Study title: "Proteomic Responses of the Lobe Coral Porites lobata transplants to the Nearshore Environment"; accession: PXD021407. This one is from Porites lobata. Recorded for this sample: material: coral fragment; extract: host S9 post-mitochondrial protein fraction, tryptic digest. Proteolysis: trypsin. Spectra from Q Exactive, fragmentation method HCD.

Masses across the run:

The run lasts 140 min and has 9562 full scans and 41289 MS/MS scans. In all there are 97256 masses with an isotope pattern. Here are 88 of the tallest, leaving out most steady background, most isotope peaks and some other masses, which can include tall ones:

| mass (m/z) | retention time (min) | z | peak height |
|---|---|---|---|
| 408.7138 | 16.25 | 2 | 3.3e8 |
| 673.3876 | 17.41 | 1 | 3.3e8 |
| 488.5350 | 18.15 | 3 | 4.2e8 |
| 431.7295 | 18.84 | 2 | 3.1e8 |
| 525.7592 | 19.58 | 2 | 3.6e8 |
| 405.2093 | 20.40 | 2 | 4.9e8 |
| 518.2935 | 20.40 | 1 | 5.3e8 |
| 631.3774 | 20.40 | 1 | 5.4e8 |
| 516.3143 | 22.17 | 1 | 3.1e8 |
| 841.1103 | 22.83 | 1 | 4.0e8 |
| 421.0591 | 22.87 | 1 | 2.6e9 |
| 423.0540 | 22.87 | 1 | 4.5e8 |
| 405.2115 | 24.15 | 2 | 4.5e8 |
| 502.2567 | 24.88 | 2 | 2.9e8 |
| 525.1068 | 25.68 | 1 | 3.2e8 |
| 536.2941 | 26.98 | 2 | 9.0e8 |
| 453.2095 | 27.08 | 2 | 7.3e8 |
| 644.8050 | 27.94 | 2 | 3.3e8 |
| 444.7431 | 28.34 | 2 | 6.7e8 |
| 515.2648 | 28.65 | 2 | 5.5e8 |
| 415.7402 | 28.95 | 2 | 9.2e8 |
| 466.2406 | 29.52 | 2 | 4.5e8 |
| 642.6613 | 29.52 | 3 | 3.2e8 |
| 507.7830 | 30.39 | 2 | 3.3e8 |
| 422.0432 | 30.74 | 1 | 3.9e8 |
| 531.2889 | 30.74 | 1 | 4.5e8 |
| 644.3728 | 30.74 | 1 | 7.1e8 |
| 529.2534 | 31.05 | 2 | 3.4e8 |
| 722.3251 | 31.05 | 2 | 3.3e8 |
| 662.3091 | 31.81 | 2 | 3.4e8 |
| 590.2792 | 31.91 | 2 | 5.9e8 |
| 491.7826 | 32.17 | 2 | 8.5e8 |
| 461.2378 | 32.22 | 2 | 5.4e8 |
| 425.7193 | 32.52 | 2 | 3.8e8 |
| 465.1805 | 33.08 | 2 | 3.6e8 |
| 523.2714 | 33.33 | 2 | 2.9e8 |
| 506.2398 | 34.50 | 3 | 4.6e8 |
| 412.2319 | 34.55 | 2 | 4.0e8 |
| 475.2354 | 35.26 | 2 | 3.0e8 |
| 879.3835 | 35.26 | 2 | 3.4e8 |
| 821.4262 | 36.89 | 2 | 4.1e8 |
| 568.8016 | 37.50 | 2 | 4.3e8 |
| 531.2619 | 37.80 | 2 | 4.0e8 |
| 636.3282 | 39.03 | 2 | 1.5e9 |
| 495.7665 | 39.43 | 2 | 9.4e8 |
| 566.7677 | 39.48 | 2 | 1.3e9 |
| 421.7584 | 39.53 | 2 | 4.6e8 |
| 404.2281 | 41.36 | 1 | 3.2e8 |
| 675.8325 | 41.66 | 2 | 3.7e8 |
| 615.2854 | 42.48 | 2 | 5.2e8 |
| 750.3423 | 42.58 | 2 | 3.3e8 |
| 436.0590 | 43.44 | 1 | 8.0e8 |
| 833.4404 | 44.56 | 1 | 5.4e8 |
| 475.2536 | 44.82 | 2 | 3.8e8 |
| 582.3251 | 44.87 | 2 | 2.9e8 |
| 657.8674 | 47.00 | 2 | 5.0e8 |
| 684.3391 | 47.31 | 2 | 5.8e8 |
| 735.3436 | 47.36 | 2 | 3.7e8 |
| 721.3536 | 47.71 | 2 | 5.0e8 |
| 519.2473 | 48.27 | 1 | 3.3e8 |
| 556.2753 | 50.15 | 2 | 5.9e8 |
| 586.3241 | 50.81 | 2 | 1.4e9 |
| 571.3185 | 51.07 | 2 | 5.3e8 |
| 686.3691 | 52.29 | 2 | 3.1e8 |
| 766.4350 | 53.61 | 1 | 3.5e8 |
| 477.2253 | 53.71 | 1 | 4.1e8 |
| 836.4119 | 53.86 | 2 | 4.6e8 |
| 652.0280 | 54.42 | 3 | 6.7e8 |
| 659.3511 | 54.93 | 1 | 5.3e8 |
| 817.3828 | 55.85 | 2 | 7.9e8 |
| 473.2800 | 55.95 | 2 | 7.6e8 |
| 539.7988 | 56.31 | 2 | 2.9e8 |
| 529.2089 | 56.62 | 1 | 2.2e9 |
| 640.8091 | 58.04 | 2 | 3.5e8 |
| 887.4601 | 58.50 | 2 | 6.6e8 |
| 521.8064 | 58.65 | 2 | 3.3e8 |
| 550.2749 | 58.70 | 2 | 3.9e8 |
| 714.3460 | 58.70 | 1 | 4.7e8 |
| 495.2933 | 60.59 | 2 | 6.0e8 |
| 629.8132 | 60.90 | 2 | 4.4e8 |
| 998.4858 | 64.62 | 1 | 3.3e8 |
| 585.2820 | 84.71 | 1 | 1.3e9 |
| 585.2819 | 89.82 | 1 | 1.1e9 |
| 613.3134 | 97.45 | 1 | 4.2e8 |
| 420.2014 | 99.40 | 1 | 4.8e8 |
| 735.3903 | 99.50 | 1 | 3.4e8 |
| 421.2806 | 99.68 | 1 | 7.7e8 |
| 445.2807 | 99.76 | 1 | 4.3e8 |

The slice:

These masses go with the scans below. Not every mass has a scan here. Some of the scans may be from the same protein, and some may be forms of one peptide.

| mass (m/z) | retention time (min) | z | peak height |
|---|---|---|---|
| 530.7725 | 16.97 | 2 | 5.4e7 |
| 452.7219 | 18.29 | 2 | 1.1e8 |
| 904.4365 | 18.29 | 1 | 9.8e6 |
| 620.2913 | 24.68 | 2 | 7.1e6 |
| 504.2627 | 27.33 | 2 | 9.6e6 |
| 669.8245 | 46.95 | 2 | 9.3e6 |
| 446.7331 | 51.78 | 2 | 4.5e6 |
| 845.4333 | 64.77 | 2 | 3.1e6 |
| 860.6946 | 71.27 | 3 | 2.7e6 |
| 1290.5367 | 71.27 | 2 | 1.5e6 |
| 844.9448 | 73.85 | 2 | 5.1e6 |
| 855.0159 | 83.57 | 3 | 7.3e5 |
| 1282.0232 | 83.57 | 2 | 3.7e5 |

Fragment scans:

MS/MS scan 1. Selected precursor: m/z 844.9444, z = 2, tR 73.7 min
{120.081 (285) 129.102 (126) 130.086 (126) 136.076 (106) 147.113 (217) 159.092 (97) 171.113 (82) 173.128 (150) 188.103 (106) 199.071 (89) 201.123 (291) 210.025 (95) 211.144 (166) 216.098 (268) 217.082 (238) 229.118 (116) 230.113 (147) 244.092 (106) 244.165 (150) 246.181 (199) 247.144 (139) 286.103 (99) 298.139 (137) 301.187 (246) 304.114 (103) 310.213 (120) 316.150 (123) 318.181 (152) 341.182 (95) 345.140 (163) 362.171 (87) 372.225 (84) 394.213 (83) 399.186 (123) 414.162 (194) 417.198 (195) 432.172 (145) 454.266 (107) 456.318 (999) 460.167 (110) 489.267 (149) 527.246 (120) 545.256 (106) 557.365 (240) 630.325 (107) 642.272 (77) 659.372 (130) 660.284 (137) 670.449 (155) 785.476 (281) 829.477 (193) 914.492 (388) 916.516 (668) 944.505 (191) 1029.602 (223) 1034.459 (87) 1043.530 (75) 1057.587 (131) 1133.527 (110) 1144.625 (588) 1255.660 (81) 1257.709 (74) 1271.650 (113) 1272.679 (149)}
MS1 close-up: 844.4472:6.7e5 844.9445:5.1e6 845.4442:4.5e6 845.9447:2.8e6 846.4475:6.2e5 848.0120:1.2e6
Peak annotations: {"129.102": "y1-H2O", "130.086": "y1-NH3", "147.113": "y1", "173.128": "a2", "199.071": "DT-H2O internal", "201.123": "b2", "211.144": "PL internal", "216.098": "QD-CO internal", "217.082": "DT internal", "229.118": "DI internal", "230.113": "TQ internal", "244.092": "QD internal", "246.181": "y2", "286.103": "SDT-H2O internal", "298.139": "b3-H2O", "304.114": "SDT internal", "310.213": "PLV internal", "316.150": "b3", "345.140": "DTQ internal", "399.186": "b4-H2O", "417.198": "b4", "432.172": "SDTQ internal", "456.318": "y4", "460.167": "DTQD internal", "527.246": "b5-H2O", "545.256": "b5", "557.365": "y5", "642.272": "b6-H2O", "660.284": "b6", "670.449": "y6", "785.476": "y7", "916.516": "y8", "1029.602": "y9", "1144.625": "y10", "1255.660": "y11-NH3", "1272.679": "y11"}
Leading candidate: LSDTQDIMDLTPLVK - 0.99
From: CMP/dCMP-type deaminase domain-containing protein (PLOB_00031904, A0ABN8NX29)

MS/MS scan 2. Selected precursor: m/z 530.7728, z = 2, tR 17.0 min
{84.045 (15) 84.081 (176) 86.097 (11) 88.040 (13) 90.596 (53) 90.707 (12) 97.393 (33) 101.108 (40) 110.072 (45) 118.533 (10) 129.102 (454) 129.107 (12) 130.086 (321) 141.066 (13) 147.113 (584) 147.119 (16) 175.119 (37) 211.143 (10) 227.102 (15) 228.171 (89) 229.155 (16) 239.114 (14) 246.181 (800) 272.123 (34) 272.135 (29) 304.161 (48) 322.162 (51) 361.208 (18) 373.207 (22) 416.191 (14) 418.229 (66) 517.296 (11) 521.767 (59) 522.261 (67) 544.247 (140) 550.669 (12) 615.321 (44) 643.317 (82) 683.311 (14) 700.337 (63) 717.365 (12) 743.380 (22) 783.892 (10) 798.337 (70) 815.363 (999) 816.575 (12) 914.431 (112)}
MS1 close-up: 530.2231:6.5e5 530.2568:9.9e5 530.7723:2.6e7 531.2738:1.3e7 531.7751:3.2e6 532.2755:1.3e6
Peak annotations: {"84.045": "Q-NH3 immonium", "84.081": "K-NH3 immonium", "88.040": "D immonium", "101.108": "K immonium", "129.102": "y1-H2O", "130.086": "y1-NH3", "147.113": "y1", "228.171": "y2-H2O", "229.155": "y2-NH3", "246.181": "y2", "272.123": "VGD internal", "272.135": "b2", "322.162": "b6++", "361.208": "y3", "416.191": "b4", "418.229": "y4", "517.296": "y5", "521.767": "p-H2O++", "522.261": "p-NH3++", "544.247": "b5", "615.321": "a6", "643.317": "b6", "683.311": "b7-NH3", "700.337": "b7", "798.337": "b8-NH3", "815.363": "b8", "914.431": "b9"}
Leading candidate: RDGSQVGDVK - 0.99
From: Uncharacterized protein (PLOB_00033580, A0ABN8NZN7)

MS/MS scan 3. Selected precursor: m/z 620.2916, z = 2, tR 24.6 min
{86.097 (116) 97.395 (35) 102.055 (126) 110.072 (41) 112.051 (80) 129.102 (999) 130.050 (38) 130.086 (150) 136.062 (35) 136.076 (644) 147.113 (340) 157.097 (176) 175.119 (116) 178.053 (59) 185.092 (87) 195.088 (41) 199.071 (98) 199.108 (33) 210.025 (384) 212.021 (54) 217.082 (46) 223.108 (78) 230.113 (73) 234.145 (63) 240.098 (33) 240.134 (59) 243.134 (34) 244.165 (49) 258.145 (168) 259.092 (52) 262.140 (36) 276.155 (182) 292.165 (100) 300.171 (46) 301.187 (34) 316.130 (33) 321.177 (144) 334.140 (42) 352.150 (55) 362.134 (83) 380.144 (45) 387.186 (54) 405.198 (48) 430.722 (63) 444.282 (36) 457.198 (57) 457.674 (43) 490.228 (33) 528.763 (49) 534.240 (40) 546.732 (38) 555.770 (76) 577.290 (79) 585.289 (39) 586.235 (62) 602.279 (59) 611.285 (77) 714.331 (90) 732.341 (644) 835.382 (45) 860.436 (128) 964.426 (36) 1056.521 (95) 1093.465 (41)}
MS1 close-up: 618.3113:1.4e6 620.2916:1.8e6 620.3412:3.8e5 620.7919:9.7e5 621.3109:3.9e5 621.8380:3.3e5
Peak annotations: {"102.055": "a1", "129.102": "y1-H2O", "130.050": "b1", "130.086": "y1-NH3", "136.076": "Y immonium", "147.113": "y1", "199.071": "b2-H2O", "199.108": "PT internal", "217.082": "b2", "258.145": "y2-H2O", "259.092": "EE internal", "276.155": "y2", "292.165": "YK internal", "352.150": "a3", "362.134": "b3-H2O", "380.144": "b3", "387.186": "y3-H2O", "405.198": "y3", "430.722": "y7++", "490.228": "b4-H2O", "534.240": "y4", "555.770": "y9++", "586.235": "PTEEE internal", "611.285": "p-H2O++", "714.331": "y6-H2O", "732.341": "y6", "835.382": "b7", "860.436": "y7", "964.426": "b8", "1093.465": "b9"}
Leading candidate: (+42.01)-SSYKPTEEEK - 0.99
From: CMP/dCMP-type deaminase domain-containing protein (PLOB_00031904, A0ABN8NX29)

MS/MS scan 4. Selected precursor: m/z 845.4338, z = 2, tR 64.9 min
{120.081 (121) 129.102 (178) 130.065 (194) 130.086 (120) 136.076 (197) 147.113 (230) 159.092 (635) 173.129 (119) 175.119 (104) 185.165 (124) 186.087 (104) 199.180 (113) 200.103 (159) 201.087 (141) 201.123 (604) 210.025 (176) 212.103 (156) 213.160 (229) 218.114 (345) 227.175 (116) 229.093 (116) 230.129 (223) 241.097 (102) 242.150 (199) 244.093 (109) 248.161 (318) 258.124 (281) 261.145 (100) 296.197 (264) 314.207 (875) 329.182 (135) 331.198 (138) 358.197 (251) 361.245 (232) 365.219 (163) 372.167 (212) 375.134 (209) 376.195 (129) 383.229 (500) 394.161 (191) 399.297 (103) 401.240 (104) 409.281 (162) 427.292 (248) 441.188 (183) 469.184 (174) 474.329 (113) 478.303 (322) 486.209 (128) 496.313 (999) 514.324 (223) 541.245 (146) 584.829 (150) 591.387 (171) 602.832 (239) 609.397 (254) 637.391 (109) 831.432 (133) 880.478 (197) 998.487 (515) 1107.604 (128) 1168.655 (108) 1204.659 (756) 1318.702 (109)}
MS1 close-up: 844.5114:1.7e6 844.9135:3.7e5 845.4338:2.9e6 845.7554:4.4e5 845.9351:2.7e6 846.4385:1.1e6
Peak annotations: {"129.102": "y1-H2O", "130.086": "y1-NH3", "136.076": "Y immonium", "147.113": "y1", "159.092": "W immonium", "230.129": "a2", "248.161": "y2", "258.124": "b2", "361.245": "y3", "372.167": "b3", "469.184": "b4-NH3", "474.329": "y4", "486.209": "b4", "602.832": "y10++", "637.391": "y5", "880.478": "y7", "1107.604": "y9", "1204.659": "y10", "1318.702": "y11"}
Leading candidate: WANNPNLNEYLLTK - 0.99
From: CMP/dCMP-type deaminase domain-containing protein (PLOB_00031904, A0ABN8NX29)

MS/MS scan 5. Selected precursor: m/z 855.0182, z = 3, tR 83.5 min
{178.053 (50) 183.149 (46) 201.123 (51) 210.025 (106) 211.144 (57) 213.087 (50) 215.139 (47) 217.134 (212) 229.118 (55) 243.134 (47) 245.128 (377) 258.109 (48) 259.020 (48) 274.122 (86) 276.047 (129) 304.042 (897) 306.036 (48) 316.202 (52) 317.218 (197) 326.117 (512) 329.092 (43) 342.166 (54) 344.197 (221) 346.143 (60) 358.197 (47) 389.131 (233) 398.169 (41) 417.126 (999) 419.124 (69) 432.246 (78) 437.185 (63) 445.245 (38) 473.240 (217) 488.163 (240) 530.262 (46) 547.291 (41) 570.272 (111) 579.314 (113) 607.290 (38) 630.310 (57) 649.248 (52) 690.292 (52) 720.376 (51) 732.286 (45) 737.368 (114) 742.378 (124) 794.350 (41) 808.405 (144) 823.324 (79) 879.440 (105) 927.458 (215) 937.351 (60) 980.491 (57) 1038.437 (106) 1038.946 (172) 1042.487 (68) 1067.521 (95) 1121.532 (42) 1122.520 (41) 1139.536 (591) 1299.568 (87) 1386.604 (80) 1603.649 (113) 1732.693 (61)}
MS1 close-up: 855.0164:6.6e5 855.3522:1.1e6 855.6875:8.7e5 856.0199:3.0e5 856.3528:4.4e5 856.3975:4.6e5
Peak annotations: {"201.123": "VE-CO internal", "213.087": "PD internal", "217.134": "PF-CO internal", "229.118": "VE internal", "245.128": "PF internal", "274.122": "C(+57.02)L internal", "276.047": "a2", "304.042": "b2", "317.218": "y3", "344.197": "PFV internal", "389.131": "a3", "398.169": "PDGQ internal", "417.126": "b3", "432.246": "y4", "473.240": "PFVE internal", "488.163": "b4", "530.262": "PFVEG internal", "570.272": "y10++", "579.314": "y5", "690.292": "PFVEGC(+57.02) internal", "732.286": "b6", "742.378": "y6", "927.458": "y8", "1038.437": "y18++", "1038.946": "y18++ isotope", "1042.487": "y9", "1121.532": "y10-H2O", "1122.520": "y10-NH3", "1139.536": "y10", "1299.568": "y11", "1386.604": "y12", "1603.649": "y14", "1732.693": "y15"}
Leading candidate: C(+39.99)C(+57.02)LAPFVEGC(+57.02)SC(+57.02)PDGQYFDGIK - 0.90
From: Uncharacterized protein (PLOB_00033580, A0ABN8NZN7)

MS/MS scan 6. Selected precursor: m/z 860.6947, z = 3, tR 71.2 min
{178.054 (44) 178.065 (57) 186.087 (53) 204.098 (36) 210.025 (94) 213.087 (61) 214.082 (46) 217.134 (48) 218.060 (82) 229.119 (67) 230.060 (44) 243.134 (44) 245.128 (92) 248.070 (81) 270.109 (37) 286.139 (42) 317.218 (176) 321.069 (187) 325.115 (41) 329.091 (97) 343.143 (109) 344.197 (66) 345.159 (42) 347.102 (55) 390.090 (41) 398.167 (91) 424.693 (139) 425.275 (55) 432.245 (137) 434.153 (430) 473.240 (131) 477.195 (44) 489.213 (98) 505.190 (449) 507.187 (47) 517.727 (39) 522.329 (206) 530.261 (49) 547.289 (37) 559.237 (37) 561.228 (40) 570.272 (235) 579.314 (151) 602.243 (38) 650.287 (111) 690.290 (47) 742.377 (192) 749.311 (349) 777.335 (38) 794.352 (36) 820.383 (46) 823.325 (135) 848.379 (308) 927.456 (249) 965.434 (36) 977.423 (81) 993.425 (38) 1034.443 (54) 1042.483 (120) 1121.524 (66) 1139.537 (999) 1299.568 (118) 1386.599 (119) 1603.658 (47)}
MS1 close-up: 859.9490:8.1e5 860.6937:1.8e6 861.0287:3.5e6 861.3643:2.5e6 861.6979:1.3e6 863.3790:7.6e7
Compared with scan 5, this peptide measures about 17.03 Da heavier. Recurring here: scan 5's y6, y8, y9, y10, y10++, y11, y12 and y14. Shifted by that mass: that scan's b2 to 321.069, b3 to 434.153, b4 to 505.190, b6 to 749.311.
Peak annotations: {"186.087": "GQ internal", "213.087": "PD internal", "217.134": "PF-CO internal", "218.060": "GC(+57.02) internal", "229.119": "VE internal", "230.060": "C(+57.02)S-H2O internal", "245.128": "PF internal", "248.070": "C(+57.02)S internal", "270.109": "PDG internal", "286.139": "VEG internal", "317.218": "y3", "321.069": "b2", "329.091": "EGC(+57.02)-H2O internal", "344.197": "PFV internal", "345.159": "C(+57.02)LA internal", "347.102": "EGC(+57.02) internal", "398.167": "PDGQ internal", "432.245": "y4", "434.153": "b3", "473.240": "PFVE internal", "477.195": "a4", "505.190": "b4", "530.261": "PFVEG internal", "561.228": "PDGQY internal", "570.272": "y10++", "579.314": "y5", "602.243": "b5", "650.287": "y11++", "690.290": "PFVEGC(+57.02) internal", "742.377": "y6", "749.311": "b6", "820.383": "a7", "848.379": "b7", "927.456": "y8", "977.423": "b8", "1034.443": "b9", "1042.483": "y9", "1121.524": "y10-H2O", "1139.537": "y10", "1299.568": "y11", "1386.599": "y12", "1603.658": "y14"}
Leading candidate: C(+57.02)C(+57.02)LAPFVEGC(+57.02)SC(+57.02)PDGQYFDGIK - 0.99
From: Uncharacterized protein (PLOB_00033580, A0ABN8NZN7)

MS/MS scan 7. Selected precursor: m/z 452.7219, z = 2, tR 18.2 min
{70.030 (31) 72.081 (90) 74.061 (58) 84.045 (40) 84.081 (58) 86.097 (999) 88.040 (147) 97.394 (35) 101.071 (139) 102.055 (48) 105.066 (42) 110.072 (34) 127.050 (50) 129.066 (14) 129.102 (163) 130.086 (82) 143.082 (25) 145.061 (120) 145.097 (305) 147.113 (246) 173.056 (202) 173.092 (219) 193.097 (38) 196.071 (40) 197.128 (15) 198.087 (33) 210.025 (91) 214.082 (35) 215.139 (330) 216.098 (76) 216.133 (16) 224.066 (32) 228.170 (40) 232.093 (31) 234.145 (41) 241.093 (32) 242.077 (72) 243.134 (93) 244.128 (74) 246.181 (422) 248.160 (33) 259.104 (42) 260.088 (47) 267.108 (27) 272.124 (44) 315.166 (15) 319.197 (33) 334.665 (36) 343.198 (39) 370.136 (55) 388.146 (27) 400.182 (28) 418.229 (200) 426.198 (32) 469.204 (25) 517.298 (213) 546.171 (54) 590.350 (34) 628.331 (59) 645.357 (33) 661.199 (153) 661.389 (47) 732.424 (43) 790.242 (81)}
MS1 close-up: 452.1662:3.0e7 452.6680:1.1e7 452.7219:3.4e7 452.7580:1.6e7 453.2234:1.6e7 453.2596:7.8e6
Against scan 2, the neutral mass is about 156.10 Da lighter. Shared peaks include scan 2's y1, y2, y4 and y5. Moved by the same mass: that scan's b4 to 260.088 (b3 here), b5 to 388.146 (b4 here).
Peak annotations: {"72.081": "V immonium", "84.045": "Q-NH3 immonium", "84.081": "K-NH3 immonium", "88.040": "a1", "101.071": "Q immonium", "129.102": "y1-H2O", "130.086": "y1-NH3", "145.061": "a2", "147.113": "y1", "173.056": "b2", "228.170": "y2-H2O", "232.093": "a3", "242.077": "b3-H2O", "246.181": "y2", "260.088": "b3", "272.124": "VGD internal", "315.166": "SQV internal", "343.198": "y3-H2O", "370.136": "b4-H2O", "388.146": "b4", "400.182": "QVGD internal", "418.229": "y4", "469.204": "b5-H2O", "517.298": "y5", "628.331": "y6-NH3", "645.357": "y6"}
Leading candidate: DGSQVGDVK - 0.99
From: Uncharacterized protein (PLOB_00033580, A0ABN8NZN7)

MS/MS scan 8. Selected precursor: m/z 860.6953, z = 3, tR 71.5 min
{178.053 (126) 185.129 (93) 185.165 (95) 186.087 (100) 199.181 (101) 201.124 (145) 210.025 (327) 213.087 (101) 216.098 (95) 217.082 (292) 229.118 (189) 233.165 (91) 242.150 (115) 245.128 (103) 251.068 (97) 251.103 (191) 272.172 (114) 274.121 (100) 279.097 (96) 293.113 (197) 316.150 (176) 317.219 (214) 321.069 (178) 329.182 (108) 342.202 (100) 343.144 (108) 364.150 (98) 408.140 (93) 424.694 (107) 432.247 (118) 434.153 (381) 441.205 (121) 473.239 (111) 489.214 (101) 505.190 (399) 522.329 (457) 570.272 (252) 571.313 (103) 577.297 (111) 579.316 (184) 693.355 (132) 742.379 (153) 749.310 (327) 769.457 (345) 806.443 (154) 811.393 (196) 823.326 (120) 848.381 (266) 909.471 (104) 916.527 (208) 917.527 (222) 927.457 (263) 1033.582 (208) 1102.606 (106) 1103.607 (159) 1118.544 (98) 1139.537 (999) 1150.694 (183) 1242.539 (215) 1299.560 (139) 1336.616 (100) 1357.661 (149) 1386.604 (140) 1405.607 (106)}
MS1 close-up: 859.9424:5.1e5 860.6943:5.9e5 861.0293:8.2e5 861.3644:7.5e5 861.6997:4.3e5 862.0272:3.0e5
The same precursor as scan 6 and at about the same time. Shared peaks include that scan's y4, y5, y6, y8, y10, y10++, y11 and y12.
Peak annotations: {"317.219": "y3", "321.069": "b2", "432.247": "y4", "434.153": "b3", "473.239": "PFVE internal", "505.190": "b4", "570.272": "y10++", "579.316": "y5", "742.379": "y6", "749.310": "b6", "848.381": "b7", "927.457": "y8", "1139.537": "y10", "1299.560": "y11", "1386.604": "y12"}
Leading candidate: C(+57.02)C(+57.02)LAPFVEGC(+57.02)SC(+57.02)PDGQYFDGIK - 0.99
From: Uncharacterized protein (PLOB_00033580, A0ABN8NZN7)

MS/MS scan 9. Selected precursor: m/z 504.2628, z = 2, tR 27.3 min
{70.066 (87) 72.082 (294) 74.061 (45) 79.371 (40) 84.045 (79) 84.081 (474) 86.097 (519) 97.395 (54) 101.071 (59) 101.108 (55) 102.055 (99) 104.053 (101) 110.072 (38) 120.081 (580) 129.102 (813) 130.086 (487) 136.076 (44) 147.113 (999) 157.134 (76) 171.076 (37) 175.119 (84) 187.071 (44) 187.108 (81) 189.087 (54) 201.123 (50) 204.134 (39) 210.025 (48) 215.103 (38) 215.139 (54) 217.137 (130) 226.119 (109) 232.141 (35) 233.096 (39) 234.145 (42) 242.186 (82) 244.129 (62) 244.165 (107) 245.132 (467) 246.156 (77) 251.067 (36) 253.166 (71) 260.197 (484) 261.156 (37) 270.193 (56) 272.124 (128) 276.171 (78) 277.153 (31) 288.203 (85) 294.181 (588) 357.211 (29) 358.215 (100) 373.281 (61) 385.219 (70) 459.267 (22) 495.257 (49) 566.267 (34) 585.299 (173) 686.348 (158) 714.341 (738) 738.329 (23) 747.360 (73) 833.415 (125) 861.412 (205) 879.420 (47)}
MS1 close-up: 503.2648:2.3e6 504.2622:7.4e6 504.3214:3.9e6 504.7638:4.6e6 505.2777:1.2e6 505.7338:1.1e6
Peak annotations: {"84.045": "E-H2O immonium", "84.081": "K-NH3 immonium", "86.097": "L/I immonium", "101.108": "K immonium", "102.055": "E immonium", "120.081": "F immonium", "129.102": "y1-H2O", "130.086": "y1-NH3", "147.113": "y1", "187.071": "DA internal", "253.166": "b2-NH3", "270.193": "b2", "276.171": "y2-H2O", "277.153": "y2-NH3", "294.181": "y2", "385.219": "b3", "495.257": "p-H2O++", "585.299": "b5", "686.348": "a6", "714.341": "b6", "738.329": "y6", "833.415": "a7", "861.412": "b7"}
Leading candidate: IRDAEEFK - 0.98
From: Uncharacterized protein (PLOB_00033580, A0ABN8NZN7)

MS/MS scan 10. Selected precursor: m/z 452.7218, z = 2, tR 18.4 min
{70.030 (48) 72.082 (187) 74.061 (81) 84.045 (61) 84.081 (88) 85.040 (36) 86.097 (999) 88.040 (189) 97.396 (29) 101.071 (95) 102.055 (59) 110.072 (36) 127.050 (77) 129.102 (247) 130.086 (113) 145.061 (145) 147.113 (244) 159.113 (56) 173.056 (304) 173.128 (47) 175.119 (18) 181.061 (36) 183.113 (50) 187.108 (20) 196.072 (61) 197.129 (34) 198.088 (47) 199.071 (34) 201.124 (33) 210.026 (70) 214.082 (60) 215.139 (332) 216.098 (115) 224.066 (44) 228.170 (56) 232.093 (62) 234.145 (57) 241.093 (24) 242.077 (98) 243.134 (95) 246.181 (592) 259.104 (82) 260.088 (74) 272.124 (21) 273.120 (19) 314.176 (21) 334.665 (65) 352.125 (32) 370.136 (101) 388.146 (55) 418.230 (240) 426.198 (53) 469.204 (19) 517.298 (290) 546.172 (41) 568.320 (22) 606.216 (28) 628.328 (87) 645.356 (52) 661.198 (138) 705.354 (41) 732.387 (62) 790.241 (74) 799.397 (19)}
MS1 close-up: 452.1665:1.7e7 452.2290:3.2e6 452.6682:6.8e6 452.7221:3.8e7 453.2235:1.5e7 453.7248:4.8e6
Same precursor as scan 7 and at about the same time. Recurring here: that scan's b2, b3, b4, y1, y2, y4, y5 and y6.
Peak annotations: {"72.082": "V immonium", "84.045": "Q-NH3 immonium", "84.081": "K-NH3 immonium", "88.040": "a1", "101.071": "Q immonium", "129.102": "y1-H2O", "130.086": "y1-NH3", "145.061": "a2", "147.113": "y1", "173.056": "b2", "198.088": "SQ-H2O internal", "216.098": "SQ internal", "228.170": "y2-H2O", "232.093": "a3", "242.077": "b3-H2O", "246.181": "y2", "260.088": "b3", "272.124": "VGD internal", "273.120": "GSQ internal", "314.176": "y6-H2O++", "370.136": "b4-H2O", "388.146": "b4", "418.230": "y4", "469.204": "b5-H2O", "517.298": "y5", "628.328": "y6-NH3", "645.356": "y6", "732.387": "y7"}
Leading candidate: DGSQVGDVK - 0.99
From: Uncharacterized protein (PLOB_00033580, A0ABN8NZN7)

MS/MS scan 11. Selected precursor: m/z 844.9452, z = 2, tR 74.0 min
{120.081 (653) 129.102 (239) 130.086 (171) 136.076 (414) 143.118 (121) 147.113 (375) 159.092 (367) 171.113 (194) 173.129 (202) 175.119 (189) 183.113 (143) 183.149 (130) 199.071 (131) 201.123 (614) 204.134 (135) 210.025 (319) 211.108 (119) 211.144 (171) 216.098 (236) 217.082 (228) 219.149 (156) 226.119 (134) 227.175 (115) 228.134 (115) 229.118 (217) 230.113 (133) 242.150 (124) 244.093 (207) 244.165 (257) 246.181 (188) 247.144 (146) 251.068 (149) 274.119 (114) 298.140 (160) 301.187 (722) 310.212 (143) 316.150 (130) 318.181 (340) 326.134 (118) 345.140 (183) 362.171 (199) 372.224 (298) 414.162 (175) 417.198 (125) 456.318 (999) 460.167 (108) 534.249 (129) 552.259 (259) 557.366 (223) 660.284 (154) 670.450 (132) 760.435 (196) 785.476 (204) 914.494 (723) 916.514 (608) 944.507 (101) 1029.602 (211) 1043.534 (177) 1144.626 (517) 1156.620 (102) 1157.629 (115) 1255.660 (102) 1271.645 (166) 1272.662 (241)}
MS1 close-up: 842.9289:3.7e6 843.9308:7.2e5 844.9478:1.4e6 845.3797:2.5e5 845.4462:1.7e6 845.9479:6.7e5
Same precursor as scan 1 and at about the same time. Shared peaks include scan 1's y2, y4, y5, y6, y7, y8, y9 and y10.
Peak annotations: {"129.102": "y1-H2O", "130.086": "y1-NH3", "147.113": "y1", "173.129": "a2", "183.113": "b2-H2O", "201.123": "b2", "246.181": "y2", "298.140": "b3-H2O", "310.212": "PLV internal", "316.150": "b3", "345.140": "DTQ internal", "417.198": "b4", "456.318": "y4", "460.167": "DTQD internal", "557.366": "y5", "660.284": "b6", "670.450": "y6", "785.476": "y7", "916.514": "y8", "1029.602": "y9", "1144.626": "y10", "1255.660": "y11-NH3"}
Leading candidate: LSDTQDIMDLTPLVK - 0.99
From: CMP/dCMP-type deaminase domain-containing protein (PLOB_00031904, A0ABN8NX29)

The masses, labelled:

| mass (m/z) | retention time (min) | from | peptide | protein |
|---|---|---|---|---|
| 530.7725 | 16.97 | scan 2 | RDGSQVGDVK | Uncharacterized protein (A0ABN8NZN7) |
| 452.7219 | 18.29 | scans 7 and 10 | DGSQVGDVK | Uncharacterized protein (A0ABN8NZN7) |
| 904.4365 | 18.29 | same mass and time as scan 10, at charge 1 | DGSQVGDVK | Uncharacterized protein (A0ABN8NZN7) |
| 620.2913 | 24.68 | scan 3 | (+42.01)-SSYKPTEEEK | CMP/dCMP-type deaminase domain-containing protein (A0ABN8NX29) |
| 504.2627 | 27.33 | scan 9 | IRDAEEFK | Uncharacterized protein (A0ABN8NZN7) |
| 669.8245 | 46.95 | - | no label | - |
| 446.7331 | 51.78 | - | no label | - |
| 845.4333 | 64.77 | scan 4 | WANNPNLNEYLLTK | CMP/dCMP-type deaminase domain-containing protein (A0ABN8NX29) |
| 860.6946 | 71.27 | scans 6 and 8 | C(+57.02)C(+57.02)LAPFVEGC(+57.02)SC(+57.02)PDGQYFDGIK | Uncharacterized protein (A0ABN8NZN7) |
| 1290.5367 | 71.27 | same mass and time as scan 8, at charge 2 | C(+57.02)C(+57.02)LAPFVEGC(+57.02)SC(+57.02)PDGQYFDGIK | Uncharacterized protein (A0ABN8NZN7) |
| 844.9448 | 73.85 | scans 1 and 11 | LSDTQDIMDLTPLVK | CMP/dCMP-type deaminase domain-containing protein (A0ABN8NX29) |
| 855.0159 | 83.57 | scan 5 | C(+39.99)C(+57.02)LAPFVEGC(+57.02)SC(+57.02)PDGQYFDGIK | Uncharacterized protein (A0ABN8NZN7) |
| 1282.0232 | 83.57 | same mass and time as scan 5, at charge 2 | C(+39.99)C(+57.02)LAPFVEGC(+57.02)SC(+57.02)PDGQYFDGIK | Uncharacterized protein (A0ABN8NZN7) |

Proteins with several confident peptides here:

- Scans 1, 3, 4 and 11: 3 peptides of CMP/dCMP-type deaminase domain-containing protein (PLOB_00031904, A0ABN8NX29). These scans cover residues 2-11, 112-126 and 156-169 of its 176 residues.
- Scans 2, 5, 6, 7, 8, 9 and 10: 4 peptides of Uncharacterized protein (PLOB_00033580, A0ABN8NZN7). These scans cover residues 1120-1129, 1169-1176 and 1270-1291 of its 1965 residues.